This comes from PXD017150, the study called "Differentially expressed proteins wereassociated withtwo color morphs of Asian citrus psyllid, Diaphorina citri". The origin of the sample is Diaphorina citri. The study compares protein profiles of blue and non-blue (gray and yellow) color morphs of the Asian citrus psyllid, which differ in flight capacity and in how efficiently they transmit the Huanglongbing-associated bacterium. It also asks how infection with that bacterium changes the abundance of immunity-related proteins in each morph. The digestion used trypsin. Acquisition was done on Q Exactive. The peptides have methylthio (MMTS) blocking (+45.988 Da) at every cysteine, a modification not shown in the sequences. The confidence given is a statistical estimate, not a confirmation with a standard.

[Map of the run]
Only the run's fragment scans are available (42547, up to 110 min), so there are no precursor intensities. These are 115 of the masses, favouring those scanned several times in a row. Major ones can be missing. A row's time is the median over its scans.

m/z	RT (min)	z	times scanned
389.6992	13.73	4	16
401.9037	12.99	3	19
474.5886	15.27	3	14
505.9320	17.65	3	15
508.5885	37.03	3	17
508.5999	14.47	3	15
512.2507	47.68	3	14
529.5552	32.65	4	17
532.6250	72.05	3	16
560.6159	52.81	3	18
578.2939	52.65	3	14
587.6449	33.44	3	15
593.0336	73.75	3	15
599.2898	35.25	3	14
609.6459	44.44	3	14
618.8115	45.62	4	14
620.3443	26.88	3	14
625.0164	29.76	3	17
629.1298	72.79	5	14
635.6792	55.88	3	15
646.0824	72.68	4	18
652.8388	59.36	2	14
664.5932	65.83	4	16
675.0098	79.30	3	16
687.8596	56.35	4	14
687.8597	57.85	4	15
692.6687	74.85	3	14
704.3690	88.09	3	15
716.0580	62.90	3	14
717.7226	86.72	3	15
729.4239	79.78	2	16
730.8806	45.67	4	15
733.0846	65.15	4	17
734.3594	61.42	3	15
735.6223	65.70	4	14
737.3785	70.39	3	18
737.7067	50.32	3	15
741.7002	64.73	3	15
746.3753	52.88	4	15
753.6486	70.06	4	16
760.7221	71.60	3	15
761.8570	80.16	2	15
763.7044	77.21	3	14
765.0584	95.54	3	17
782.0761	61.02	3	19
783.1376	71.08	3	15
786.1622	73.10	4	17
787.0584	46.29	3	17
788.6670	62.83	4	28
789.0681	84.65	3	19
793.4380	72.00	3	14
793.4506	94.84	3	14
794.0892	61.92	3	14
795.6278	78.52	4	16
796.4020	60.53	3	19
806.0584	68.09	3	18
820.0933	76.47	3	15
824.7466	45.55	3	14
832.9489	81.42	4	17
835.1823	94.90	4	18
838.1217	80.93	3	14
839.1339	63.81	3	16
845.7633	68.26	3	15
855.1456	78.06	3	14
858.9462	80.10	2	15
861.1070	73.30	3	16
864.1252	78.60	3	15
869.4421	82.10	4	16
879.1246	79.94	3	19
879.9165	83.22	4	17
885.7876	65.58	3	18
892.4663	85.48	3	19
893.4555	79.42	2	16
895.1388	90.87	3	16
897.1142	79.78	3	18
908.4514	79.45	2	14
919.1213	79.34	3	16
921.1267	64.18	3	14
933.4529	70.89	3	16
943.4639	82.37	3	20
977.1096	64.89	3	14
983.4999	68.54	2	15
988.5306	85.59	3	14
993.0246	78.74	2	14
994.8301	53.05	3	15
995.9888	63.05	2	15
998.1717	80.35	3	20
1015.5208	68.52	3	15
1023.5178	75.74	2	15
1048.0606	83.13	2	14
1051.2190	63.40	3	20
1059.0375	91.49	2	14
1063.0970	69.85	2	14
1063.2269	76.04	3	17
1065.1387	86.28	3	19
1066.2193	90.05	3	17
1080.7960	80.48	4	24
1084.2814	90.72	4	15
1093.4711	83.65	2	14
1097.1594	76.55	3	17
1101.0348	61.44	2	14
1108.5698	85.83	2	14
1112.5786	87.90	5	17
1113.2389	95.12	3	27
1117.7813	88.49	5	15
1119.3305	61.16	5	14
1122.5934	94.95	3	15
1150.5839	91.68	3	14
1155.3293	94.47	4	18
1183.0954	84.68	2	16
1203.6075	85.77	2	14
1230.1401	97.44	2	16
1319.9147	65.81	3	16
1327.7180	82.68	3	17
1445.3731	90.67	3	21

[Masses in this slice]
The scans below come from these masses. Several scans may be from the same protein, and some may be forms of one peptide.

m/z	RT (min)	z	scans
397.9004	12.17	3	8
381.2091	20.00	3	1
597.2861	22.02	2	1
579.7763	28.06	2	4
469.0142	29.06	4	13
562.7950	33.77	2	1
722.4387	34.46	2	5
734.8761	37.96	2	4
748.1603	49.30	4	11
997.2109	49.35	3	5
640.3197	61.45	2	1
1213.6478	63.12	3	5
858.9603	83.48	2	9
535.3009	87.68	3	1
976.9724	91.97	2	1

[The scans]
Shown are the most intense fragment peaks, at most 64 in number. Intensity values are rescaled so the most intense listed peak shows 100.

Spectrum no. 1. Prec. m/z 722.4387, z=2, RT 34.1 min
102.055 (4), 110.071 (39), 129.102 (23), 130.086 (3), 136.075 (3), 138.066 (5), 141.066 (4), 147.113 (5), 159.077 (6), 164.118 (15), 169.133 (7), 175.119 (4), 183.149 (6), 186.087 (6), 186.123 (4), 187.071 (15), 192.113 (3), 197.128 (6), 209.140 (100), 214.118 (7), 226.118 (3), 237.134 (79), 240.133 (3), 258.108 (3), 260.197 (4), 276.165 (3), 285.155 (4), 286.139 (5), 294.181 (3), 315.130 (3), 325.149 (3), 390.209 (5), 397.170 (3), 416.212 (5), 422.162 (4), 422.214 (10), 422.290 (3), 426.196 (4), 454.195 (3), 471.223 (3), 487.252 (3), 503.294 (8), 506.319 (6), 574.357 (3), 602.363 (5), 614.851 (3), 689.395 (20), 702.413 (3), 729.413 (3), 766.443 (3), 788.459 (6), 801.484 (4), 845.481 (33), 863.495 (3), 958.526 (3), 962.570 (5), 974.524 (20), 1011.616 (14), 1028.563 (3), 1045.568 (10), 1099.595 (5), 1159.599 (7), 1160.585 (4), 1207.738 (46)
Proposed sequence: HVPVPIVQTQVVK (99%)
Identified fragments:
102.055 4 unknown
110.071 39 H immonium
129.102 23 y1-H2O
130.086 3 y1-NH3
136.075 3 unknown
138.066 5 unknown
141.066 4 unknown
147.113 5 y1
159.077 6 unknown
164.118 15 unknown
169.133 7 internal VP-CO
175.119 4 unknown
183.149 6 unknown
186.087 6 unknown
186.123 4 unknown
187.071 15 unknown
192.113 3 unknown
197.128 6 internal VP
209.140 100 a2
214.118 7 unknown
226.118 3 unknown
237.134 79 b2
240.133 3 unknown
258.108 3 unknown
260.197 4 unknown
276.165 3 unknown
285.155 4 unknown
286.139 5 unknown
294.181 3 internal PVP
315.130 3 unknown
325.149 3 unknown
390.209 5 unknown
397.170 3 unknown
416.212 5 unknown
422.162 4 unknown
422.214 10 unknown
422.290 3 unknown
426.196 4 unknown
454.195 3 unknown
471.223 3 unknown
487.252 3 unknown
503.294 8 unknown
506.319 6 unknown
574.357 3 y5
602.363 5 unknown
614.851 3 unknown
689.395 20 unknown
702.413 3 y6
729.413 3 unknown
766.443 3 unknown
788.459 6 unknown
801.484 4 y7
845.481 33 unknown
863.495 3 unknown
958.526 3 unknown
962.570 5 unknown
974.524 20 unknown
1011.616 14 y9
1028.563 3 unknown
1045.568 10 unknown
1099.595 5 unknown
1159.599 7 unknown
1160.585 4 unknown
1207.738 46 y11

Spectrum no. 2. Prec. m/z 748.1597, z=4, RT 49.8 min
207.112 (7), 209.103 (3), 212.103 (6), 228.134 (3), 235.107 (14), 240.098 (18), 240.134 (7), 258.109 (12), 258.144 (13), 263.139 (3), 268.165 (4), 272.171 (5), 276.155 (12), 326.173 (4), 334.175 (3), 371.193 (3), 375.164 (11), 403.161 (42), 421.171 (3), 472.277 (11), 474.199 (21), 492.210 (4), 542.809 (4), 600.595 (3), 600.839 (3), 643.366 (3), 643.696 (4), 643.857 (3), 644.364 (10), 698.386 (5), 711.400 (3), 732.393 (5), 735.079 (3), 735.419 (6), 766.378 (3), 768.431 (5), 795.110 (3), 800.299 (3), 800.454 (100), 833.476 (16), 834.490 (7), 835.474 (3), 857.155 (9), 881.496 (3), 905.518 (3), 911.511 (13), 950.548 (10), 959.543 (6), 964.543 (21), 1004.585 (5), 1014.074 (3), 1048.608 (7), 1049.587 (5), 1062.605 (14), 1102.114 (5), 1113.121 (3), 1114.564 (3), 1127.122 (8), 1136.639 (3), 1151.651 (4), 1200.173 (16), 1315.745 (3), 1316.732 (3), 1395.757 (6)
Proposed sequence: EQYAVPVAVDRPVAVPVDRPVPYPVEK (99%)
Identified fragments:
207.112 7 internal YA-CO
209.103 3 unknown
212.103 6 unknown
228.134 3 unknown
235.107 14 internal YA
240.098 18 b2-H2O
240.134 7 unknown
258.109 12 b2
258.144 13 y2-H2O
263.139 3 unknown
268.165 4 internal AVP
272.171 5 unknown
276.155 12 y2
326.173 4 internal PVE
334.175 3 internal YAV
371.193 3 unknown
375.164 11 unknown
403.161 42 b3-H2O
421.171 3 b3
472.277 11 y4
474.199 21 b4-H2O
492.210 4 b4
542.809 4 y9++
600.595 3 unknown
600.839 3 unknown
643.366 3 unknown
643.696 4 unknown
643.857 3 unknown
644.364 10 unknown
698.386 5 y12++
711.400 3 y19+++
732.393 5 y6
735.079 3 y20+++
735.419 6 y20+++ isotope
766.378 3 unknown
768.431 5 unknown
795.110 3 unknown
800.299 3 unknown
800.454 100 y22+++
833.476 16 y23+++
834.490 7 unknown
835.474 3 unknown
857.155 9 y24+++
881.496 3 y16++
905.518 3 unknown
911.511 13 y25+++
950.548 10 y17-H2O++
959.543 6 y17++
964.543 21 unknown
1004.585 5 unknown
1014.074 3 unknown
1048.608 7 unknown
1049.587 5 unknown
1062.605 14 unknown
1102.114 5 y20++
1113.121 3 unknown
1114.564 3 unknown
1127.122 8 unknown
1136.639 3 unknown
1151.651 4 y21++
1200.173 16 y22++
1315.745 3 unknown
1316.732 3 unknown
1395.757 6 y12

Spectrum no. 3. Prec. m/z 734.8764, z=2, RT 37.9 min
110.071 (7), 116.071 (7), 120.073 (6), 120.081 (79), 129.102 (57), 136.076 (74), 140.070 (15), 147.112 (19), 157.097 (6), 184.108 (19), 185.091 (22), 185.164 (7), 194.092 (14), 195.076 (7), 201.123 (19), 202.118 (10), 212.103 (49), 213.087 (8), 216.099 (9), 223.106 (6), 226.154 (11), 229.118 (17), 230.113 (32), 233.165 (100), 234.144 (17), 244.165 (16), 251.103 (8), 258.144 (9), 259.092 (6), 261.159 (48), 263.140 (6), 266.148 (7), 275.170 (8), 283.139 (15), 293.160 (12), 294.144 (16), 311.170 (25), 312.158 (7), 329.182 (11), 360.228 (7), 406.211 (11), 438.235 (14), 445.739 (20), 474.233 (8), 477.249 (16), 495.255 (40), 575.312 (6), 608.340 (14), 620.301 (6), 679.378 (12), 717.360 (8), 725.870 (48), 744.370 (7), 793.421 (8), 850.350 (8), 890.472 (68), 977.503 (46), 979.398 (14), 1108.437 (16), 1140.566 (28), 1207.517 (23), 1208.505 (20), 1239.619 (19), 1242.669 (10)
Proposed sequence: QTVYSPNAIGGFSK (99%)
Identified fragments:
110.071 7 unknown
116.071 7 unknown
120.073 6 unknown
120.081 79 F immonium
129.102 57 y1-H2O
136.076 74 Y immonium
140.070 15 unknown
147.112 19 y1
157.097 6 internal SP-CO
184.108 19 unknown
185.091 22 internal SP
185.164 7 unknown
194.092 14 unknown
195.076 7 unknown
201.123 19 internal TV
202.118 10 a2
212.103 49 b2-H2O
213.087 8 b2-NH3
216.099 9 unknown
223.106 6 internal YS-CO
226.154 11 unknown
229.118 17 unknown
230.113 32 b2
233.165 100 unknown
234.144 17 y2
244.165 16 unknown
251.103 8 internal YS
258.144 9 unknown
259.092 6 unknown
261.159 48 unknown
263.140 6 internal VY
266.148 7 unknown
275.170 8 unknown
283.139 15 internal PNA
293.160 12 unknown
294.144 16 unknown
311.170 25 b3-H2O
312.158 7 b3-NH3
329.182 11 b3
360.228 7 unknown
406.211 11 unknown
438.235 14 y4
445.739 20 y9++
474.233 8 b4-H2O
477.249 16 y5-H2O
495.255 40 y5
575.312 6 unknown
608.340 14 y6
620.301 6 unknown
679.378 12 y7
717.360 8 unknown
725.870 48 precursor-H2O++
744.370 7 unknown
793.421 8 y8
850.350 8 unknown
890.472 68 y9
977.503 46 y10
979.398 14 unknown
1108.437 16 unknown
1140.566 28 y11
1207.517 23 unknown
1208.505 20 unknown
1239.619 19 unknown
1242.669 10 unknown

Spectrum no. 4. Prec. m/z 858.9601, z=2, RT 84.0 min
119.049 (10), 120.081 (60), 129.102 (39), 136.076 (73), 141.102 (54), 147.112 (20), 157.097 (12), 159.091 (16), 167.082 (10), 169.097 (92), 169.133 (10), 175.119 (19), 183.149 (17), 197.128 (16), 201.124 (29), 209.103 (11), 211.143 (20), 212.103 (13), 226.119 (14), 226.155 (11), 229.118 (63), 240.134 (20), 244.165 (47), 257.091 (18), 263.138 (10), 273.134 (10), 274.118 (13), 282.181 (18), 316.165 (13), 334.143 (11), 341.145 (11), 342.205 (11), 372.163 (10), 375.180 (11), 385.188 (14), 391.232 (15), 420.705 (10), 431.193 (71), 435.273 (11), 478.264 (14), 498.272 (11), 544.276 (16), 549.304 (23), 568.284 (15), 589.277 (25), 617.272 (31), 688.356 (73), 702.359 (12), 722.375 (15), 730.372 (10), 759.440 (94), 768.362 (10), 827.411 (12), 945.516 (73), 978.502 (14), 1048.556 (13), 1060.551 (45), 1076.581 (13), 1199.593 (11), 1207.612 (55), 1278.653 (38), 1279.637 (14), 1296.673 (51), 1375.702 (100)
Proposed sequence: IDIPAFDWPIASFPK (90%)
Identified fragments:
119.049 10 unknown
120.081 60 F immonium
129.102 39 y1-H2O
136.076 73 unknown
141.102 54 internal PA-CO
147.112 20 y1
157.097 12 unknown
159.091 16 W immonium
167.082 10 unknown
169.097 92 internal PA
169.133 10 unknown
175.119 19 unknown
183.149 17 internal IP-CO
197.128 16 unknown
201.124 29 a2
209.103 11 unknown
211.143 20 internal IP
212.103 13 unknown
226.119 14 unknown
226.155 11 y2-H2O
229.118 63 b2
240.134 20 unknown
244.165 47 y2
257.091 18 unknown
263.138 10 unknown
273.134 10 unknown
274.118 13 unknown
282.181 18 internal IPA
316.165 13 internal PAF
334.143 11 unknown
341.145 11 unknown
342.205 11 b3
372.163 10 unknown
375.180 11 unknown
385.188 14 unknown
391.232 15 y3
420.705 10 unknown
431.193 71 internal PAFD
435.273 11 unknown
478.264 14 y4
498.272 11 unknown
544.276 16 unknown
549.304 23 y5
568.284 15 unknown
589.277 25 unknown
617.272 31 internal PAFDW
688.356 73 y12++
702.359 12 unknown
722.375 15 unknown
730.372 10 unknown
759.440 94 y7
768.362 10 unknown
827.411 12 unknown
945.516 73 y8
978.502 14 unknown
1048.556 13 unknown
1060.551 45 y9
1076.581 13 unknown
1199.593 11 unknown
1207.612 55 y10
1278.653 38 y11
1279.637 14 unknown
1296.673 51 unknown
1375.702 100 y12

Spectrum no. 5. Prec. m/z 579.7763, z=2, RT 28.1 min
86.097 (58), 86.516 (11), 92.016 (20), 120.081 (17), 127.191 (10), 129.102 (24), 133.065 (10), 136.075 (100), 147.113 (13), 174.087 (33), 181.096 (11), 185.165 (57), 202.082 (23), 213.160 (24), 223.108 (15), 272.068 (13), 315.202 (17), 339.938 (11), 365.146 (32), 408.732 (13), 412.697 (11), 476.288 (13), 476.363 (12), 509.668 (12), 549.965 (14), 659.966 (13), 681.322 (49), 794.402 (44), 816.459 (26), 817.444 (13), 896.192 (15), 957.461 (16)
Proposed sequence: NSYLN[+0.9840]GQSFK (65%)
Identified fragments:
86.097 58 L/I immonium
86.516 11 unknown
92.016 20 unknown
120.081 17 F immonium
127.191 10 unknown
129.102 24 y1-H2O
133.065 10 unknown
136.075 100 Y immonium
147.113 13 y1
174.087 33 a2
181.096 11 unknown
185.165 57 unknown
202.082 23 b2
213.160 24 unknown
223.108 15 unknown
272.068 13 unknown
315.202 17 unknown
339.938 11 unknown
365.146 32 b3
408.732 13 unknown
412.697 11 unknown
476.288 13 unknown
476.363 12 unknown
509.668 12 unknown
549.965 14 unknown
659.966 13 unknown
681.322 49 y6
794.402 44 y7
816.459 26 unknown
817.444 13 unknown
896.192 15 unknown
957.461 16 y8

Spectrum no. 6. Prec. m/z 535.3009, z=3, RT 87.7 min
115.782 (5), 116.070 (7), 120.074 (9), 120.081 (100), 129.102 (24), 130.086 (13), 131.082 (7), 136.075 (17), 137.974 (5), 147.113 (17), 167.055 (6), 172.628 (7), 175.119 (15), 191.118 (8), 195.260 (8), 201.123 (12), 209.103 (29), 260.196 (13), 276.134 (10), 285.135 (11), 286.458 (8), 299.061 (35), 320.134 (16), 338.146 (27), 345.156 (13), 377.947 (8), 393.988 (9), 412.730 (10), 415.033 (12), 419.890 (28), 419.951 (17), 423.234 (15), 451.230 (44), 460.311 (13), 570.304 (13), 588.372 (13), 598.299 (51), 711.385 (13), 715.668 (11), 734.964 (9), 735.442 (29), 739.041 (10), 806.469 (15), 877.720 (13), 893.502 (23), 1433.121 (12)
Proposed sequence: HAEIFLSAFQSILK (99%)
Identified fragments:
115.782 5 unknown
116.070 7 unknown
120.074 9 unknown
120.081 100 F immonium
129.102 24 y1-H2O
130.086 13 y1-NH3
131.082 7 unknown
136.075 17 unknown
137.974 5 unknown
147.113 17 y1
167.055 6 unknown
172.628 7 unknown
175.119 15 unknown
191.118 8 unknown
195.260 8 unknown
201.123 12 internal LS
209.103 29 b2
260.196 13 y2
276.134 10 internal FQ
285.135 11 unknown
286.458 8 unknown
299.061 35 unknown
320.134 16 b3-H2O
338.146 27 b3
345.156 13 unknown
377.947 8 unknown
393.988 9 unknown
412.730 10 unknown
415.033 12 unknown
419.890 28 unknown
419.951 17 unknown
423.234 15 a4
451.230 44 b4
460.311 13 y4
570.304 13 a5
588.372 13 y5
598.299 51 b5
711.385 13 b6
715.668 11 unknown
734.964 9 unknown
735.442 29 y6
739.041 10 unknown
806.469 15 y7
877.720 13 unknown
893.502 23 y8
1433.121 12 unknown

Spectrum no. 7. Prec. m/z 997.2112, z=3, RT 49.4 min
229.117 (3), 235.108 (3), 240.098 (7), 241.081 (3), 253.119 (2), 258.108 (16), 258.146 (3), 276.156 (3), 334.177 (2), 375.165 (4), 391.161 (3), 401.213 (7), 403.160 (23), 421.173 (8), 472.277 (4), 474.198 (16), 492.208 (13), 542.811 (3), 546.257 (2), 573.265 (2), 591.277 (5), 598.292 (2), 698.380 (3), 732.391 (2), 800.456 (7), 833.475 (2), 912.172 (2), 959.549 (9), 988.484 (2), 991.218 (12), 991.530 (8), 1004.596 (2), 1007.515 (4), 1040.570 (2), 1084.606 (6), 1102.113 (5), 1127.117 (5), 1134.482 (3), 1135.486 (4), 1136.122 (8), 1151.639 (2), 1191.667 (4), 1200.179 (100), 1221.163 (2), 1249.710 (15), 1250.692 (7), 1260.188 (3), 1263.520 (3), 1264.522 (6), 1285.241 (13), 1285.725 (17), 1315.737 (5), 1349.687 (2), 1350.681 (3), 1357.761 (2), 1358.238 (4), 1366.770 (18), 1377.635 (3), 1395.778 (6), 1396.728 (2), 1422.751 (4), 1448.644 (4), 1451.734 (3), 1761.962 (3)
Same neutral mass as scan 2, in a different charge state and at about the same time. Shared peaks include scan 2's y6, y9++, y12, y12++, y17++, y20++, y21++ and y22++.
Proposed sequence: EQYAVPVAVDRPVAVPVDRPVPYPVEK (99%)
Identified fragments:
229.117 3 internal VE
235.108 3 internal YA
240.098 7 b2-H2O
241.081 3 b2-NH3
253.119 2 unknown
258.108 16 b2
258.146 3 y2-H2O
276.156 3 y2
334.177 2 internal YAV
375.165 4 unknown
391.161 3 unknown
401.213 7 unknown
403.160 23 b3-H2O
421.173 8 b3
472.277 4 y4
474.198 16 b4-H2O
492.208 13 b4
542.811 3 y9++
546.257 2 unknown
573.265 2 b5-H2O
591.277 5 b5
598.292 2 unknown
698.380 3 y12++
732.391 2 y6
800.456 7 unknown
833.475 2 unknown
912.172 2 unknown
959.549 9 y17++
988.484 2 unknown
991.218 12 precursor-H2O+++
991.530 8 precursor-NH3+++
1004.596 2 unknown
1007.515 4 unknown
1040.570 2 unknown
1084.606 6 y9
1102.113 5 y20++
1127.117 5 unknown
1134.482 3 unknown
1135.486 4 unknown
1136.122 8 unknown
1151.639 2 y21++
1191.667 4 y22-NH3++
1200.179 100 y22++
1221.163 2 unknown
1249.710 15 y23++
1250.692 7 unknown
1260.188 3 unknown
1263.520 3 unknown
1264.522 6 unknown
1285.241 13 y24++
1285.725 17 unknown
1315.737 5 unknown
1349.687 2 unknown
1350.681 3 unknown
1357.761 2 unknown
1358.238 4 y25-NH3++
1366.770 18 y25++
1377.635 3 unknown
1395.778 6 y12
1396.728 2 unknown
1422.751 4 unknown
1448.644 4 unknown
1451.734 3 unknown
1761.962 3 unknown

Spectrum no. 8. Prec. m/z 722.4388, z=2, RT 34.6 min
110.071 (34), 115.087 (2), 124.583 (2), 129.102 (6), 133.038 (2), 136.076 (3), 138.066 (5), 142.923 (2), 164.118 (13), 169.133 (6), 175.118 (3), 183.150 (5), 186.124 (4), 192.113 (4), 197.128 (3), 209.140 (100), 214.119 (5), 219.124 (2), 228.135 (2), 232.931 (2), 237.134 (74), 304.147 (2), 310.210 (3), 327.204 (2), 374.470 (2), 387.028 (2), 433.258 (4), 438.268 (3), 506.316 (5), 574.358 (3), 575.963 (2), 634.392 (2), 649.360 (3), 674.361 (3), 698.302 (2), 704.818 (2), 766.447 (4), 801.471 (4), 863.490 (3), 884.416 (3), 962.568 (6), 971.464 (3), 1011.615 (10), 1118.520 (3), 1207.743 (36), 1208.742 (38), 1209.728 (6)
The same precursor as scan 1. The peaks in common include scan 1's b2, y5, y7, y9 and y11.
Proposed sequence: HVPVPIVQTQVVK (90%)
Identified fragments:
110.071 34 H immonium
115.087 2 unknown
124.583 2 unknown
129.102 6 y1-H2O
133.038 2 unknown
136.076 3 unknown
138.066 5 unknown
142.923 2 unknown
164.118 13 unknown
169.133 6 internal VP-CO
175.118 3 unknown
183.150 5 unknown
186.124 4 unknown
192.113 4 unknown
197.128 3 internal VP
209.140 100 a2
214.119 5 unknown
219.124 2 b2-H2O
228.135 2 internal VQ
232.931 2 unknown
237.134 74 b2
304.147 2 unknown
310.210 3 unknown
327.204 2 internal QVV
374.470 2 unknown
387.028 2 unknown
433.258 4 b4
438.268 3 unknown
506.316 5 y9++
574.358 3 y5
575.963 2 unknown
634.392 2 internal PVPIVQ
649.360 3 unknown
674.361 3 unknown
698.302 2 unknown
704.818 2 unknown
766.447 4 unknown
801.471 4 y7
863.490 3 unknown
884.416 3 unknown
962.568 6 unknown
971.464 3 unknown
1011.615 10 y9
1118.520 3 unknown
1207.743 36 y11
1208.742 38 y11 isotope
1209.728 6 unknown

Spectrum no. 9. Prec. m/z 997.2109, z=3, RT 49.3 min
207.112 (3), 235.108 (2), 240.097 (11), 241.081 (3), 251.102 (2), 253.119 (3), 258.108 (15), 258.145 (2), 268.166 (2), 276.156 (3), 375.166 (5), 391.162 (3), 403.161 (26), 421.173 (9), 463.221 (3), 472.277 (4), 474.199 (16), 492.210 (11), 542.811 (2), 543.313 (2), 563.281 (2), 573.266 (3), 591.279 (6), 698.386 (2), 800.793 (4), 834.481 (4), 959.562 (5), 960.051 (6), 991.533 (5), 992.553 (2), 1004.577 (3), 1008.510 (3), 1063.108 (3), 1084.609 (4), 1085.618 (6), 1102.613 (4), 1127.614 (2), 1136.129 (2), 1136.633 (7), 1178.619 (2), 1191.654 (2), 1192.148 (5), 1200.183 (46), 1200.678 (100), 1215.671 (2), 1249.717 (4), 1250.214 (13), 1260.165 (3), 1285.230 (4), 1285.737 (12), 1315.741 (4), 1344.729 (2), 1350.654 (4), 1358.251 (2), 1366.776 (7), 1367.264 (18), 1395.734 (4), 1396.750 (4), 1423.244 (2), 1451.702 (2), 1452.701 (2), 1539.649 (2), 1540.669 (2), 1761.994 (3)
Same precursor as scan 7 and at about the same time. Recurring here: scan 7's y4, y9, y9++, y12++, y22++, y23++, y24++ and y25++.
Proposed sequence: EQYAVPVAVDRPVAVPVDRPVPYPVEK (90%)
Identified fragments:
207.112 3 internal YA-CO
235.108 2 internal YA
240.097 11 b2-H2O
241.081 3 b2-NH3
251.102 2 unknown
253.119 3 unknown
258.108 15 b2
258.145 2 y2-H2O
268.166 2 internal AVP
276.156 3 y2
375.166 5 unknown
391.162 3 unknown
403.161 26 b3-H2O
421.173 9 b3
463.221 3 unknown
472.277 4 y4
474.199 16 b4-H2O
492.210 11 b4
542.811 2 y9++
543.313 2 y9++ isotope
563.281 2 a5
573.266 3 b5-H2O
591.279 6 b5
698.386 2 y12++
800.793 4 unknown
834.481 4 unknown
959.562 5 unknown
960.051 6 unknown
991.533 5 precursor-NH3+++
992.553 2 unknown
1004.577 3 unknown
1008.510 3 unknown
1063.108 3 unknown
1084.609 4 y9
1085.618 6 y9 isotope
1102.613 4 unknown
1127.614 2 unknown
1136.129 2 unknown
1136.633 7 unknown
1178.619 2 unknown
1191.654 2 unknown
1192.148 5 unknown
1200.183 46 y22++
1200.678 100 y22++ isotope
1215.671 2 unknown
1249.717 4 y23++
1250.214 13 unknown
1260.165 3 unknown
1285.230 4 y24++
1285.737 12 y24++ isotope
1315.741 4 unknown
1344.729 2 unknown
1350.654 4 unknown
1358.251 2 y25-NH3++
1366.776 7 y25++
1367.264 18 unknown
1395.734 4 unknown
1396.750 4 unknown
1423.244 2 unknown
1451.702 2 unknown
1452.701 2 unknown
1539.649 2 unknown
1540.669 2 unknown
1761.994 3 y16

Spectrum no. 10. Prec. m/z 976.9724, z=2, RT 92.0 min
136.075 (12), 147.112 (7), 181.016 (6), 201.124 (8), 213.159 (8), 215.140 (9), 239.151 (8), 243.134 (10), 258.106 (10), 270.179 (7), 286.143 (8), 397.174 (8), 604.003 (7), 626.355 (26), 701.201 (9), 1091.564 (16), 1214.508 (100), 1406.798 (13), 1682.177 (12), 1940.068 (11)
Proposed sequence: LVQEGVIPPFCDLLSCK (90%)
Identified fragments:
136.075 12 unknown
147.112 7 y1
181.016 6 unknown
201.124 8 internal LS
213.159 8 b2
215.140 9 unknown
239.151 8 unknown
243.134 10 unknown
258.106 10 internal QE
270.179 7 internal GVI
286.143 8 unknown
397.174 8 unknown
604.003 7 unknown
626.355 26 b6
701.201 9 unknown
1091.564 16 unknown
1214.508 100 y10
1406.798 13 unknown
1682.177 12 unknown
1940.068 11 unknown

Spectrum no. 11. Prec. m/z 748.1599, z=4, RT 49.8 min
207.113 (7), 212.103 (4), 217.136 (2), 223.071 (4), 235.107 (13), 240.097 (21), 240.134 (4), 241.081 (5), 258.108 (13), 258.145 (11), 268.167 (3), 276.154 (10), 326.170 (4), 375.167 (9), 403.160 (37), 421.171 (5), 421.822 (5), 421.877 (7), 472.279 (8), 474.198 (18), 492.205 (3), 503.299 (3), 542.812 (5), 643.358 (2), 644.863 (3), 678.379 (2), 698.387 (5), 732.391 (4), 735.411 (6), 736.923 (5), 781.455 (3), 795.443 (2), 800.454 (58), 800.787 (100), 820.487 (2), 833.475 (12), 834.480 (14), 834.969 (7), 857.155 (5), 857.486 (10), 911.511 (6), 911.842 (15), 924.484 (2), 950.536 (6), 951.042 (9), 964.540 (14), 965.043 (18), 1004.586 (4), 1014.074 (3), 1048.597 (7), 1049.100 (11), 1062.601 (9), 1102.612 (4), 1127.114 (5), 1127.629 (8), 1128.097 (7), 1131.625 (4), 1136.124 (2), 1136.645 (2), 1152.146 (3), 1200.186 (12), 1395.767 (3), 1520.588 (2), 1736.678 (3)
Same neutral mass as scan 9, at another charge and at about the same time. The peaks in common include scan 9's b2, b3, b4, y2, y4, y9++, y12++ and y22++.
Proposed sequence: EQYAVPVAVDRPVAVPVDRPVPYPVEK (90%)
Identified fragments:
207.113 7 internal YA-CO
212.103 4 unknown
217.136 2 unknown
223.071 4 unknown
235.107 13 internal YA
240.097 21 b2-H2O
240.134 4 unknown
241.081 5 b2-NH3
258.108 13 b2
258.145 11 y2-H2O
268.167 3 internal AVP
276.154 10 y2
326.170 4 internal PVE
375.167 9 unknown
403.160 37 b3-H2O
421.171 5 b3
421.822 5 unknown
421.877 7 unknown
472.279 8 y4
474.198 18 b4-H2O
492.205 3 b4
503.299 3 unknown
542.812 5 y9++
643.358 2 unknown
644.863 3 unknown
678.379 2 y18+++
698.387 5 y12++
732.391 4 y6
735.411 6 unknown
736.923 5 unknown
781.455 3 unknown
795.443 2 unknown
800.454 58 y22+++
800.787 100 y22+++ isotope
820.487 2 unknown
833.475 12 y23+++
834.480 14 unknown
834.969 7 unknown
857.155 5 y24+++
857.486 10 y24+++ isotope
911.511 6 y25+++
911.842 15 y25+++ isotope
924.484 2 unknown
950.536 6 y17-H2O++
951.042 9 y17-NH3++
964.540 14 unknown
965.043 18 unknown
1004.586 4 unknown
1014.074 3 unknown
1048.597 7 unknown
1049.100 11 unknown
1062.601 9 unknown
1102.612 4 unknown
1127.114 5 unknown
1127.629 8 unknown
1128.097 7 unknown
1131.625 4 unknown
1136.124 2 unknown
1136.645 2 unknown
1152.146 3 unknown
1200.186 12 y22++
1395.767 3 y12
1520.588 2 unknown
1736.678 3 unknown

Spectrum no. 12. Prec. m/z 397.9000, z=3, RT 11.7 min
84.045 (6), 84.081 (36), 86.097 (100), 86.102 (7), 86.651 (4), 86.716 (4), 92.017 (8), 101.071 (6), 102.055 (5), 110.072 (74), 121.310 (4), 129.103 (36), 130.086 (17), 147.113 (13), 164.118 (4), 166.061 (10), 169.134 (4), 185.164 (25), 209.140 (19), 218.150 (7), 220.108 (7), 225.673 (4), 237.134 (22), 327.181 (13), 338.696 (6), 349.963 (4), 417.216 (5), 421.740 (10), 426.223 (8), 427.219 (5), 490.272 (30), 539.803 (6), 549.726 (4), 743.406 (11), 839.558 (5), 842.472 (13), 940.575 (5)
Proposed sequence: IVHVDRPVEK (99%)
Identified fragments:
84.045 6 E-H2O immonium
84.081 36 K-NH3 immonium
86.097 100 L/I immonium
86.102 7 unknown
86.651 4 unknown
86.716 4 unknown
92.017 8 unknown
101.071 6 unknown
102.055 5 E immonium
110.072 74 H immonium
121.310 4 unknown
129.103 36 y1-H2O
130.086 17 y1-NH3
147.113 13 y1
164.118 4 unknown
166.061 10 unknown
169.134 4 unknown
185.164 25 a2
209.140 19 internal VH-CO
218.150 7 unknown
220.108 7 unknown
225.673 4 unknown
237.134 22 internal VH
327.181 13 y8+++
338.696 6 unknown
349.963 4 unknown
417.216 5 unknown
421.740 10 y7++
426.223 8 unknown
427.219 5 unknown
490.272 30 y8++
539.803 6 y9++
549.726 4 unknown
743.406 11 y6
839.558 5 unknown
842.472 13 y7
940.575 5 unknown

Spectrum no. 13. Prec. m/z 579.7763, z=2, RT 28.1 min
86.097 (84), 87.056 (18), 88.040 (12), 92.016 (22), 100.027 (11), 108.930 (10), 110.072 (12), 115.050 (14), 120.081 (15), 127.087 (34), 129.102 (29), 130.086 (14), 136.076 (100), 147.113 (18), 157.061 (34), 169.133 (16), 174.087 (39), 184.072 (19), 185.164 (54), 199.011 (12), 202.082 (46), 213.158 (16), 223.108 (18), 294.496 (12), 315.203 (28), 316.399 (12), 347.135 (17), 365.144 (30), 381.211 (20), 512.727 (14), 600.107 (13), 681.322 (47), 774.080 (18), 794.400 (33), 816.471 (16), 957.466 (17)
Proposed sequence: NSYLN[+0.9840]GQSFK (95%)
Identified fragments:
86.097 84 L/I immonium
87.056 18 a1
88.040 12 unknown
92.016 22 unknown
100.027 11 unknown
108.930 10 unknown
110.072 12 unknown
115.050 14 unknown
120.081 15 F immonium
127.087 34 unknown
129.102 29 y1-H2O
130.086 14 y1-NH3
136.076 100 Y immonium
147.113 18 y1
157.061 34 unknown
169.133 16 unknown
174.087 39 a2
184.072 19 b2-H2O
185.164 54 unknown
199.011 12 unknown
202.082 46 b2
213.158 16 unknown
223.108 18 unknown
294.496 12 unknown
315.203 28 unknown
316.399 12 unknown
347.135 17 b3-H2O
365.144 30 b3
381.211 20 y3
512.727 14 unknown
600.107 13 unknown
681.322 47 y6
774.080 18 unknown
794.400 33 y7
816.471 16 unknown
957.466 17 y8

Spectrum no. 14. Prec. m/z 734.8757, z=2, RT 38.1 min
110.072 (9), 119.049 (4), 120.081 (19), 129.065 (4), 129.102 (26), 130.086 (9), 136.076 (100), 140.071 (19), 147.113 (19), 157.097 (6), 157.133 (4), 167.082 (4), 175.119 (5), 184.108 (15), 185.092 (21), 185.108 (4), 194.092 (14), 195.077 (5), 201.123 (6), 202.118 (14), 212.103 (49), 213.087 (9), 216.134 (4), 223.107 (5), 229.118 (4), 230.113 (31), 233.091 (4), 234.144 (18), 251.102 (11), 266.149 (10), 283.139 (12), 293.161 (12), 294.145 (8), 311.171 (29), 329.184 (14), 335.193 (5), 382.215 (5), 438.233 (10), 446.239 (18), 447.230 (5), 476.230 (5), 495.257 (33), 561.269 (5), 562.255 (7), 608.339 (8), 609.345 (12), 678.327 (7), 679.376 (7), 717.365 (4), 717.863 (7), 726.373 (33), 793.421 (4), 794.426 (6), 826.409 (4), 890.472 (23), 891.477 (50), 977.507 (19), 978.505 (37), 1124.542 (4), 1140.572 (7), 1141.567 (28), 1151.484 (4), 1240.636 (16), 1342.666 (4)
Same precursor as scan 3 and at about the same time. Recurring here: that scan's y4, y5, y6, y7, y8, y9, y10 and y11.
Proposed sequence: QTVYSPNAIGGFSK (99%)
Identified fragments:
110.072 9 unknown
119.049 4 unknown
120.081 19 F immonium
129.065 4 unknown
129.102 26 y1-H2O
130.086 9 y1-NH3
136.076 100 Y immonium
140.071 19 unknown
147.113 19 y1
157.097 6 internal SP-CO
157.133 4 unknown
167.082 4 internal SP-H2O
175.119 5 unknown
184.108 15 unknown
185.092 21 internal SP
185.108 4 unknown
194.092 14 unknown
195.077 5 unknown
201.123 6 internal TV
202.118 14 a2
212.103 49 b2-H2O
213.087 9 b2-NH3
216.134 4 y2-H2O
223.107 5 internal YS-CO
229.118 4 unknown
230.113 31 b2
233.091 4 internal YS-H2O
234.144 18 y2
251.102 11 internal YS
266.149 10 unknown
283.139 12 internal PNA
293.161 12 unknown
294.145 8 unknown
311.171 29 b3-H2O
329.184 14 b3
335.193 5 unknown
382.215 5 unknown
438.233 10 y4
446.239 18 unknown
447.230 5 unknown
476.230 5 unknown
495.257 33 y5
561.269 5 b5-H2O
562.255 7 b5-NH3
608.339 8 y6
609.345 12 unknown
678.327 7 unknown
679.376 7 y7
717.365 4 unknown
717.863 7 unknown
726.373 33 unknown
793.421 4 y8
794.426 6 unknown
826.409 4 unknown
890.472 23 y9
891.477 50 unknown
977.507 19 y10
978.505 37 unknown
1124.542 4 unknown
1140.572 7 y11
1141.567 28 unknown
1151.484 4 unknown
1240.636 16 unknown
1342.666 4 unknown

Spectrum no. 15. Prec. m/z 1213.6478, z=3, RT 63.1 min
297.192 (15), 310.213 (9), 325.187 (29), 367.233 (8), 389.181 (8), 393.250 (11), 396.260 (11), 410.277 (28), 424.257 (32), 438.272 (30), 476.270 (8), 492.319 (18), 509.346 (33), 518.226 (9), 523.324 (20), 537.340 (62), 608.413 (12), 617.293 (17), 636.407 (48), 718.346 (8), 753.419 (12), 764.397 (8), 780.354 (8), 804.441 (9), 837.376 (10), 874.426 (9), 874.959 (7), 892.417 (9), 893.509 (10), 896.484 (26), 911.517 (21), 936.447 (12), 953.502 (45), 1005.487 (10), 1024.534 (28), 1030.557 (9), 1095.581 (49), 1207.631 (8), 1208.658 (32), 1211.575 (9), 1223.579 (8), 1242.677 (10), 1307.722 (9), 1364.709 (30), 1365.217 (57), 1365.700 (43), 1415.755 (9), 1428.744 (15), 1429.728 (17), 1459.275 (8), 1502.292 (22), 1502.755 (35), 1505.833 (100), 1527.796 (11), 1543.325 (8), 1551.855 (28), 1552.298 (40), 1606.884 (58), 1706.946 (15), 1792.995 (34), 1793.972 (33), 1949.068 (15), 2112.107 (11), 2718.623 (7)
Proposed sequence: LGGPIVVSSTPAYGEVYGVSVTPTVIAAGPSHVTVEK (99%)
Identified fragments:
297.192 15 a4
310.213 9 internal PIV
325.187 29 b4
367.233 8 internal GPIV
389.181 8 internal PAYG
393.250 11 unknown
396.260 11 unknown
410.277 28 a5
424.257 32 unknown
438.272 30 b5
476.270 8 y4
492.319 18 unknown
509.346 33 a6
518.226 9 internal PAYGE
523.324 20 unknown
537.340 62 b6
608.413 12 a7
617.293 17 internal PAYGEV
636.407 48 b7
718.346 8 unknown
753.419 12 y15++
764.397 8 unknown
780.354 8 unknown
804.441 9 unknown
837.376 10 unknown
874.426 9 unknown
874.959 7 unknown
892.417 9 unknown
893.509 10 b10-H2O
896.484 26 y8
911.517 21 b10
936.447 12 unknown
953.502 45 y9
1005.487 10 unknown
1024.534 28 y10
1030.557 9 unknown
1095.581 49 y11
1207.631 8 precursor-H2O+++
1208.658 32 y12
1211.575 9 unknown
1223.579 8 unknown
1242.677 10 b13
1307.722 9 y13
1364.709 30 y27++
1365.217 57 y27++ isotope
1365.700 43 unknown
1415.755 9 unknown
1428.744 15 b15
1429.728 17 unknown
1459.275 8 unknown
1502.292 22 y30++
1502.755 35 unknown
1505.833 100 y15
1527.796 11 b16
1543.325 8 unknown
1551.855 28 unknown
1552.298 40 unknown
1606.884 58 y16
1706.946 15 unknown
1792.995 34 y18
1793.972 33 unknown
1949.068 15 y20
2112.107 11 y21
2718.623 7 unknown

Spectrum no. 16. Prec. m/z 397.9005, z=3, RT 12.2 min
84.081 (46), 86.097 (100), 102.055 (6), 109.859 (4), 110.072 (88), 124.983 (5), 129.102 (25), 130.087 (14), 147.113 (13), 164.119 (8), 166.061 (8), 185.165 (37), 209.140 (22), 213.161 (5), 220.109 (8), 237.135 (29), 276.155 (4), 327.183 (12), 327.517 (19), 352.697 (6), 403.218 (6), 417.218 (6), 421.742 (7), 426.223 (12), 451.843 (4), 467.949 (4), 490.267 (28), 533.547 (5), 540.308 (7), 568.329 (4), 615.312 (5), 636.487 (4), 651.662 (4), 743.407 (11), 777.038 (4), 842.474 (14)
The same precursor as scan 12 and at about the same time. Shared peaks include scan 12's y1, y6, y7, y7++, y8++ and y8+++.
Proposed sequence: IVHVDRPVEK (99%)
Identified fragments:
84.081 46 K-NH3 immonium
86.097 100 L/I immonium
102.055 6 E immonium
109.859 4 unknown
110.072 88 H immonium
124.983 5 unknown
129.102 25 y1-H2O
130.087 14 y1-NH3
147.113 13 y1
164.119 8 unknown
166.061 8 unknown
185.165 37 a2
209.140 22 internal VH-CO
213.161 5 b2
220.109 8 unknown
237.135 29 internal VH
276.155 4 y2
327.183 12 y8+++
327.517 19 unknown
352.697 6 unknown
403.218 6 unknown
417.218 6 unknown
421.742 7 y7++
426.223 12 unknown
451.843 4 unknown
467.949 4 unknown
490.267 28 y8++
533.547 5 unknown
540.308 7 unknown
568.329 4 unknown
615.312 5 unknown
636.487 4 unknown
651.662 4 unknown
743.407 11 y6
777.038 4 unknown
842.474 14 y7

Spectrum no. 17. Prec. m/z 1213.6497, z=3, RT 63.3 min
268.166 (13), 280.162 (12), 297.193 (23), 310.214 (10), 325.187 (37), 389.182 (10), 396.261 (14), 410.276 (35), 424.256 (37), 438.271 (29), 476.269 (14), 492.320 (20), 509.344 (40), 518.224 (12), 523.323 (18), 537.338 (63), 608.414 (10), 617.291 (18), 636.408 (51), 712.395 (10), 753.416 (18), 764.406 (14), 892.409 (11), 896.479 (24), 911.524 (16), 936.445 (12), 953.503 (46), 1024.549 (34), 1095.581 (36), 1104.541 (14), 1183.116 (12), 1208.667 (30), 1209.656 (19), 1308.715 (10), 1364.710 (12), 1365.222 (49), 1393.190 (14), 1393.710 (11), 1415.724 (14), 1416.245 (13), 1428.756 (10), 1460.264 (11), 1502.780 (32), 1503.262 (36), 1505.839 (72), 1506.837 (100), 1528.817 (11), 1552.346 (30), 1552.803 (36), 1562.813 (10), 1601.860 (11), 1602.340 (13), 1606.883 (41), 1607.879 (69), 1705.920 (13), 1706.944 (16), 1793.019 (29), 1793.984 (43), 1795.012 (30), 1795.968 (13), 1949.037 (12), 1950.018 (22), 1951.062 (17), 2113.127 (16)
Same precursor as scan 15 and at about the same time. The peaks in common include that scan's y10, y11, y12, y15, y15++, y16, y20 and y27++.
Proposed sequence: LGGPIVVSSTPAYGEVYGVSVTPTVIAAGPSHVTVEK (90%)
Identified fragments:
268.166 13 internal GPI
280.162 12 unknown
297.193 23 a4
310.214 10 internal PIV
325.187 37 b4
389.182 10 internal PAYG
396.261 14 unknown
410.276 35 a5
424.256 37 unknown
438.271 29 b5
476.269 14 y4
492.320 20 unknown
509.344 40 a6
518.224 12 internal PAYGE
523.323 18 unknown
537.338 63 b6
608.414 10 a7
617.291 18 internal PAYGEV
636.408 51 b7
712.395 10 y6
753.416 18 y15++
764.406 14 unknown
892.409 11 unknown
896.479 24 y8
911.524 16 b10
936.445 12 unknown
953.503 46 y9
1024.549 34 y10
1095.581 36 y11
1104.541 14 unknown
1183.116 12 unknown
1208.667 30 y12
1209.656 19 unknown
1308.715 10 unknown
1364.710 12 y27++
1365.222 49 unknown
1393.190 14 unknown
1393.710 11 unknown
1415.724 14 unknown
1416.245 13 unknown
1428.756 10 b15
1460.264 11 unknown
1502.780 32 unknown
1503.262 36 unknown
1505.839 72 y15
1506.837 100 y15 isotope
1528.817 11 unknown
1552.346 30 unknown
1552.803 36 unknown
1562.813 10 unknown
1601.860 11 unknown
1602.340 13 unknown
1606.883 41 y16
1607.879 69 y16 isotope
1705.920 13 y17
1706.944 16 unknown
1793.019 29 unknown
1793.984 43 unknown
1795.012 30 unknown
1795.968 13 unknown
1949.037 12 y20
1950.018 22 unknown
1951.062 17 unknown
2113.127 16 unknown

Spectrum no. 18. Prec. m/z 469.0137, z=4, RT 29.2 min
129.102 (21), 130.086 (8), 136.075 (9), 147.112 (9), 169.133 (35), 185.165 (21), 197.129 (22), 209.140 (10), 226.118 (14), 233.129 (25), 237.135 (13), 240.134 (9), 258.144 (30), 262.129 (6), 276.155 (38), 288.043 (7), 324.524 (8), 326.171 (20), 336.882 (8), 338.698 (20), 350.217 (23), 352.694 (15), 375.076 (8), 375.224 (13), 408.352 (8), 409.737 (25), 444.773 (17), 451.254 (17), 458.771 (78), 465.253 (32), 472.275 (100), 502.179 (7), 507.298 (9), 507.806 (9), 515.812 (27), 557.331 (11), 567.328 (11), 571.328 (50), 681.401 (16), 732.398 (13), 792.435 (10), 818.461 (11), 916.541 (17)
Proposed sequence: LVHVDRPVPQPYPVEK (50%); IVHVDRPVPQPYPVEK (50%)
Identified fragments (top candidate):
129.102 21 y1-H2O
130.086 8 y1-NH3
136.075 9 Y immonium
147.112 9 y1
169.133 35 internal PV-CO
185.165 21 a2
197.129 22 internal PV
209.140 10 internal VH-CO
226.118 14 internal PQ
233.129 25 unknown
237.135 13 internal VH
240.134 9 unknown
258.144 30 y2-H2O
262.129 6 unknown
276.155 38 y2
288.043 7 unknown
324.524 8 unknown
326.171 20 internal PVE
336.882 8 unknown
338.698 20 unknown
350.217 23 b3
352.694 15 unknown
375.076 8 unknown
375.224 13 y3
408.352 8 unknown
409.737 25 unknown
444.773 17 unknown
451.254 17 unknown
458.771 78 b8++
465.253 32 unknown
472.275 100 y4
502.179 7 unknown
507.298 9 b9++
507.806 9 unknown
515.812 27 unknown
557.331 11 unknown
567.328 11 unknown
571.328 50 b10++
681.401 16 unknown
732.398 13 y6
792.435 10 unknown
818.461 11 unknown
916.541 17 b8

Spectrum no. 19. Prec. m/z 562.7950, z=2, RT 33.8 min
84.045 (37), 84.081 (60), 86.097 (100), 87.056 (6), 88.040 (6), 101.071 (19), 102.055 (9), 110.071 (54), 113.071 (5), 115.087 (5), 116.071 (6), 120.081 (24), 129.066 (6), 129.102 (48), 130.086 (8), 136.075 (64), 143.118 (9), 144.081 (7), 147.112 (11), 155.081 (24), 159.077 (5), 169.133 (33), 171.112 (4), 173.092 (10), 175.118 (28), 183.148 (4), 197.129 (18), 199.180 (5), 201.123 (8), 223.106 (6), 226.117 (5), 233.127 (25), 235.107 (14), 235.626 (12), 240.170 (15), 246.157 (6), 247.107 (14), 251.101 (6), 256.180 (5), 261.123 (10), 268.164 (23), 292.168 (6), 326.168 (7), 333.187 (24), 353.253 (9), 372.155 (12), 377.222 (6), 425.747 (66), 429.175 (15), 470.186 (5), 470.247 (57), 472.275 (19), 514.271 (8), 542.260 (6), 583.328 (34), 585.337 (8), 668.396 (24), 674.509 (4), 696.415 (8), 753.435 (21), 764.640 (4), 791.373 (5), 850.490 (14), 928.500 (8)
Proposed sequence: [-17.0265]-QYPGLIHSAR (99%)
Identified fragments:
84.045 37 a1
84.081 60 unknown
86.097 100 L/I immonium
87.056 6 unknown
88.040 6 unknown
101.071 19 Q immonium
102.055 9 unknown
110.071 54 H immonium
113.071 5 unknown
115.087 5 unknown
116.071 6 unknown
120.081 24 unknown
129.066 6 unknown
129.102 48 unknown
130.086 8 unknown
136.075 64 Y immonium
143.118 9 internal GL-CO
144.081 7 unknown
147.112 11 unknown
155.081 24 internal PG
159.077 5 internal SA
169.133 33 unknown
171.112 4 internal GL
173.092 10 unknown
175.118 28 y1
183.148 4 unknown
197.129 18 unknown
199.180 5 unknown
201.123 8 unknown
223.106 6 unknown
226.117 5 unknown
233.127 25 internal YP-CO
235.107 14 unknown
235.626 12 unknown
240.170 15 unknown
246.157 6 y2
247.107 14 a2
251.101 6 unknown
256.180 5 unknown
261.123 10 internal YP
268.164 23 internal PGL
292.168 6 y5++
326.168 7 unknown
333.187 24 y3
353.253 9 unknown
372.155 12 b3
377.222 6 y7++
425.747 66 y8++
429.175 15 b4
470.186 5 unknown
470.247 57 y4
472.275 19 unknown
514.271 8 unknown
542.260 6 b5
583.328 34 y5
585.337 8 unknown
668.396 24 unknown
674.509 4 unknown
696.415 8 y6
753.435 21 y7
764.640 4 unknown
791.373 5 unknown
850.490 14 y8
928.500 8 unknown

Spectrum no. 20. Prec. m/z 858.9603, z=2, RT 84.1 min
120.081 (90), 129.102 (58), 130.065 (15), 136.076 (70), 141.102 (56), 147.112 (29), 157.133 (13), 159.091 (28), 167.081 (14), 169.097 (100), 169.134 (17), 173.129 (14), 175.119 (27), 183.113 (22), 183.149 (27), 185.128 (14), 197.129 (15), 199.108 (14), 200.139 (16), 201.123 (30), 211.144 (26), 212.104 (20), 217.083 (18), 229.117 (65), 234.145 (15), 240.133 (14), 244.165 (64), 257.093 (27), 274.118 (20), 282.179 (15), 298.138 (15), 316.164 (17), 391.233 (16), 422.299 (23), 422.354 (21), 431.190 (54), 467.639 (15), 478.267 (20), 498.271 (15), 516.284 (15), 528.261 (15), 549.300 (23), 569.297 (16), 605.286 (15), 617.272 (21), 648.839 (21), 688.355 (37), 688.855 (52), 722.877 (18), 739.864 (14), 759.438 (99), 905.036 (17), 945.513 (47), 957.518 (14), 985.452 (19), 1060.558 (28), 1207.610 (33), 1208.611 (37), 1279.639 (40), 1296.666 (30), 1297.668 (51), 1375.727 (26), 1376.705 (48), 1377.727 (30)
Same precursor as scan 4 and at about the same time. Recurring here: scan 4's y2, y3, y4, y5, y7, y8, y10 and y12++.
Proposed sequence: IDIPAFDWPIASFPK (90%)
Identified fragments:
120.081 90 F immonium
129.102 58 y1-H2O
130.065 15 unknown
136.076 70 unknown
141.102 56 unknown
147.112 29 y1
157.133 13 unknown
159.091 28 W immonium
167.081 14 unknown
169.097 100 unknown
169.134 17 unknown
173.129 14 unknown
175.119 27 unknown
183.113 22 unknown
183.149 27 unknown
185.128 14 unknown
197.129 15 unknown
199.108 14 unknown
200.139 16 unknown
201.123 30 a2
211.144 26 unknown
212.104 20 unknown
217.083 18 unknown
229.117 65 b2
234.145 15 unknown
240.133 14 unknown
244.165 64 y2
257.093 27 unknown
274.118 20 unknown
282.179 15 internal IPA
298.138 15 unknown
316.164 17 internal PAF
391.233 16 y3
422.299 23 unknown
422.354 21 unknown
431.190 54 internal PAFD
467.639 15 unknown
478.267 20 y4
498.271 15 unknown
516.284 15 internal PIASF
528.261 15 unknown
549.300 23 y5
569.297 16 unknown
605.286 15 unknown
617.272 21 internal PAFDW
648.839 21 unknown
688.355 37 y12++
688.855 52 y12++ isotope
722.877 18 unknown
739.864 14 unknown
759.438 99 y7
905.036 17 unknown
945.513 47 y8
957.518 14 unknown
985.452 19 unknown
1060.558 28 unknown
1207.610 33 y10
1208.611 37 y10 isotope
1279.639 40 unknown
1296.666 30 unknown
1297.668 51 unknown
1375.727 26 unknown
1376.705 48 unknown
1377.727 30 unknown

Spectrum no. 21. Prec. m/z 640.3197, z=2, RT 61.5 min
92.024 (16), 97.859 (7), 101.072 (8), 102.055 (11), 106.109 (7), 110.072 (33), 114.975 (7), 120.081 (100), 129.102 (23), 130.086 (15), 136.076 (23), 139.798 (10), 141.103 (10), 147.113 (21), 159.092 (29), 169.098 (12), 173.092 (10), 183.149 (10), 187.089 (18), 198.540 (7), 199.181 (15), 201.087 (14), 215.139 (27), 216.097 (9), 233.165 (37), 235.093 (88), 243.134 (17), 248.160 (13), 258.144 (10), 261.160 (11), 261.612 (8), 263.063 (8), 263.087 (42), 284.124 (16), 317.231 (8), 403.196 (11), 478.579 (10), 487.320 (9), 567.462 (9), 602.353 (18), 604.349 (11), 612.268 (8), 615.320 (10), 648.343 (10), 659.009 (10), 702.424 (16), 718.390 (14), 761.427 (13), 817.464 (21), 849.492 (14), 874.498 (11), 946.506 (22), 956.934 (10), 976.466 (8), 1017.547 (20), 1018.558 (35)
Proposed sequence: CLAEVEDLITK (99%)
Identified fragments:
92.024 16 unknown
97.859 7 unknown
101.072 8 unknown
102.055 11 E immonium
106.109 7 unknown
110.072 33 unknown
114.975 7 unknown
120.081 100 unknown
129.102 23 y1-H2O
130.086 15 y1-NH3
136.076 23 unknown
139.798 10 unknown
141.103 10 unknown
147.113 21 y1
159.092 29 unknown
169.098 12 unknown
173.092 10 unknown
183.149 10 unknown
187.089 18 unknown
198.540 7 unknown
199.181 15 unknown
201.087 14 unknown
215.139 27 unknown
216.097 9 unknown
233.165 37 unknown
235.093 88 a2
243.134 17 unknown
248.160 13 y2
258.144 10 unknown
261.160 11 unknown
261.612 8 unknown
263.063 8 unknown
263.087 42 b2
284.124 16 unknown
317.231 8 unknown
403.196 11 unknown
478.579 10 unknown
487.320 9 unknown
567.462 9 unknown
602.353 18 unknown
604.349 11 unknown
612.268 8 unknown
615.320 10 unknown
648.343 10 unknown
659.009 10 unknown
702.424 16 unknown
718.390 14 y6
761.427 13 unknown
817.464 21 y7
849.492 14 unknown
874.498 11 unknown
946.506 22 y8
956.934 10 unknown
976.466 8 unknown
1017.547 20 y9
1018.558 35 unknown

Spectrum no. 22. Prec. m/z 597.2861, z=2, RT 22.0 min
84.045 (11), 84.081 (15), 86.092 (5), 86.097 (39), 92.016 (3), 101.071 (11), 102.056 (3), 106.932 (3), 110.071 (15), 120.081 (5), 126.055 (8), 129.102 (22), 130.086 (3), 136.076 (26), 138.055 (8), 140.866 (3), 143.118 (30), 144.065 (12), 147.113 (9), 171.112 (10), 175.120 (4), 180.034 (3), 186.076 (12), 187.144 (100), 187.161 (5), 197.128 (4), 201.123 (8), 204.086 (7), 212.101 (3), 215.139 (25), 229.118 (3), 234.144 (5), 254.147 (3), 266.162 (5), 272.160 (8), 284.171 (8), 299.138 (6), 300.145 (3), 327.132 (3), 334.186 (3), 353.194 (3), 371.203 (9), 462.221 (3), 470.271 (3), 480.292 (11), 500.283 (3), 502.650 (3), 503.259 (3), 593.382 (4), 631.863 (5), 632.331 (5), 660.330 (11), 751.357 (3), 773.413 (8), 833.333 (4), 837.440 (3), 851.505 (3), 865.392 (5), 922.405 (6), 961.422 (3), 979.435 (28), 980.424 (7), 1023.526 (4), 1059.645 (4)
Proposed sequence: TLGCLSTTHSK (99%)
Identified fragments:
84.045 11 unknown
84.081 15 K-NH3 immonium
86.092 5 unknown
86.097 39 L/I immonium
92.016 3 unknown
101.071 11 unknown
102.056 3 unknown
106.932 3 unknown
110.071 15 H immonium
120.081 5 unknown
126.055 8 unknown
129.102 22 y1-H2O
130.086 3 y1-NH3
136.076 26 unknown
138.055 8 unknown
140.866 3 unknown
143.118 30 internal LG-CO
144.065 12 unknown
147.113 9 y1
171.112 10 internal LG
175.120 4 unknown
180.034 3 unknown
186.076 12 unknown
187.144 100 a2
187.161 5 unknown
197.128 4 b2-H2O
201.123 8 internal LS
204.086 7 unknown
212.101 3 unknown
215.139 25 b2
229.118 3 unknown
234.144 5 y2
254.147 3 b3-H2O
266.162 5 unknown
272.160 8 b3
284.171 8 unknown
299.138 6 unknown
300.145 3 unknown
327.132 3 unknown
334.186 3 unknown
353.194 3 y3-H2O
371.203 9 y3
462.221 3 unknown
470.271 3 unknown
480.292 11 unknown
500.283 3 unknown
502.650 3 unknown
503.259 3 unknown
593.382 4 unknown
631.863 5 unknown
632.331 5 unknown
660.330 11 y6
751.357 3 unknown
773.413 8 y7
833.333 4 unknown
837.440 3 unknown
851.505 3 unknown
865.392 5 unknown
922.405 6 y8
961.422 3 y9-H2O
979.435 28 y9
980.424 7 unknown
1023.526 4 unknown
1059.645 4 unknown

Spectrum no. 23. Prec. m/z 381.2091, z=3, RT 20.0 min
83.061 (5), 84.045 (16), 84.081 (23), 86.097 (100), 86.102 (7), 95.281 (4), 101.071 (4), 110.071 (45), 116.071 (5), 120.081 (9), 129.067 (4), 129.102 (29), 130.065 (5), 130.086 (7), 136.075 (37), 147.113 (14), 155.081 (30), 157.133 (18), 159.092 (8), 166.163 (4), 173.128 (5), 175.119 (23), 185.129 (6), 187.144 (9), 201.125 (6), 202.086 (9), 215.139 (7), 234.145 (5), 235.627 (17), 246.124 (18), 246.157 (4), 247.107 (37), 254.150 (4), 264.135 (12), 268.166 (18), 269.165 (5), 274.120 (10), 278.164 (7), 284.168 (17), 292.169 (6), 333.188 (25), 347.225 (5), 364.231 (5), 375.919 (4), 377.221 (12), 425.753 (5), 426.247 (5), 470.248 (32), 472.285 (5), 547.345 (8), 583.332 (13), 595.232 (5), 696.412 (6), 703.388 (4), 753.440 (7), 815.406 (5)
Against scan 19, the neutral mass is about 17.03 Da heavier. Recurring here: scan 19's y3, y4, y5, y5++, y6, y7, y7++ and y8++.
Proposed sequence: QYPGLIHSAR (99%)
Identified fragments:
83.061 5 unknown
84.045 16 Q-NH3 immonium
84.081 23 unknown
86.097 100 L/I immonium
86.102 7 unknown
95.281 4 unknown
101.071 4 a1
110.071 45 H immonium
116.071 5 unknown
120.081 9 unknown
129.067 4 unknown
129.102 29 unknown
130.065 5 unknown
130.086 7 unknown
136.075 37 Y immonium
147.113 14 unknown
155.081 30 internal PG
157.133 18 unknown
159.092 8 unknown
166.163 4 unknown
173.128 5 unknown
175.119 23 y1
185.129 6 unknown
187.144 9 unknown
201.125 6 unknown
202.086 9 unknown
215.139 7 unknown
234.145 5 unknown
235.627 17 y4++
246.124 18 unknown
246.157 4 y2
247.107 37 unknown
254.150 4 unknown
264.135 12 a2
268.166 18 internal PGL
269.165 5 unknown
274.120 10 b2-H2O
278.164 7 unknown
284.168 17 y8+++
292.169 6 y5++
333.188 25 y3
347.225 5 unknown
364.231 5 unknown
375.919 4 unknown
377.221 12 y7++
425.753 5 y8++
426.247 5 unknown
470.248 32 y4
472.285 5 unknown
547.345 8 unknown
583.332 13 y5
595.232 5 unknown
696.412 6 y6
703.388 4 unknown
753.440 7 y7
815.406 5 unknown

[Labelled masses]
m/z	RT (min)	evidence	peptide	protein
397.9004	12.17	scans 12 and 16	IVHVDRPVEK	Skin secretory protein xP2-like (A0A1S4EBM6)
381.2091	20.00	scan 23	QYPGLIHSAR	4-aminobutyrate aminotransferase, mitochondrial-like (A0A3Q0IL00)
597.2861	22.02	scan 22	TLGCLSTTHSK	4-aminobutyrate aminotransferase, mitochondrial-like (A0A3Q0IL00)
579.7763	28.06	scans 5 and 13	NSYLN[+0.9840]GQSFK	Skin secretory protein xP2-like (A0A1S4EBM6)
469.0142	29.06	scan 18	LVHVDRPVPQPYPVEK (I or L uncertain)	Skin secretory protein xP2-like (A0A1S4EBM6)
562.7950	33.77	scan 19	[-17.0265]-QYPGLIHSAR	4-aminobutyrate aminotransferase, mitochondrial-like (A0A3Q0IL00)
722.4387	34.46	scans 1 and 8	HVPVPIVQTQVVK	Skin secretory protein xP2-like (A0A1S4EBM6)
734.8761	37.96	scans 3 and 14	QTVYSPNAIGGFSK	Skin secretory protein xP2-like (A0A1S4EBM6)
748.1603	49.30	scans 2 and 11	EQYAVPVAVDRPVAVPVDRPVPYPVEK	Skin secretory protein xP2-like (A0A1S4EBM6)
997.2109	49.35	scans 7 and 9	EQYAVPVAVDRPVAVPVDRPVPYPVEK	Skin secretory protein xP2-like (A0A1S4EBM6)
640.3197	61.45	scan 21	CLAEVEDLITK	4-aminobutyrate aminotransferase, mitochondrial-like (A0A3Q0IL00)
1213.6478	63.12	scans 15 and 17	LGGPIVVSSTPAYGEVYGVSVTPTVIAAGPSHVTVEK	Skin secretory protein xP2-like (A0A1S4EBM6)
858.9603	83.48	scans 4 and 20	IDIPAFDWPIASFPK	4-aminobutyrate aminotransferase, mitochondrial-like (A0A3Q0IL00)
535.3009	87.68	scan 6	HAEIFLSAFQSILK	4-aminobutyrate aminotransferase, mitochondrial-like (A0A3Q0IL00)
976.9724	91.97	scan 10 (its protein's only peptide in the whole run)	LVQEGVIPPFCDLLSCK	Importin subunit alpha (A0A1S3D5E1) (rests on one peptide)

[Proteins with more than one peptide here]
- Scans 1, 2, 3, 7, 8, 9, 11, 12, 13, 14, 15, 16, 17 and 18: 7 peptides of Skin secretory protein xP2-like (LOC108252384, A0A1S4EBM6). These scans cover residues 82-208 of its 534 residues. Scan 5 may belong here too.
- Scans 4, 6, 19, 20, 21, 22 and 23: 5 peptides of 4-aminobutyrate aminotransferase, mitochondrial-like (LOC113465284, A0A3Q0IL00). These scans cover residues 90-100, 105-119, 138-148, 301-310 and 360-373 of its 377 residues.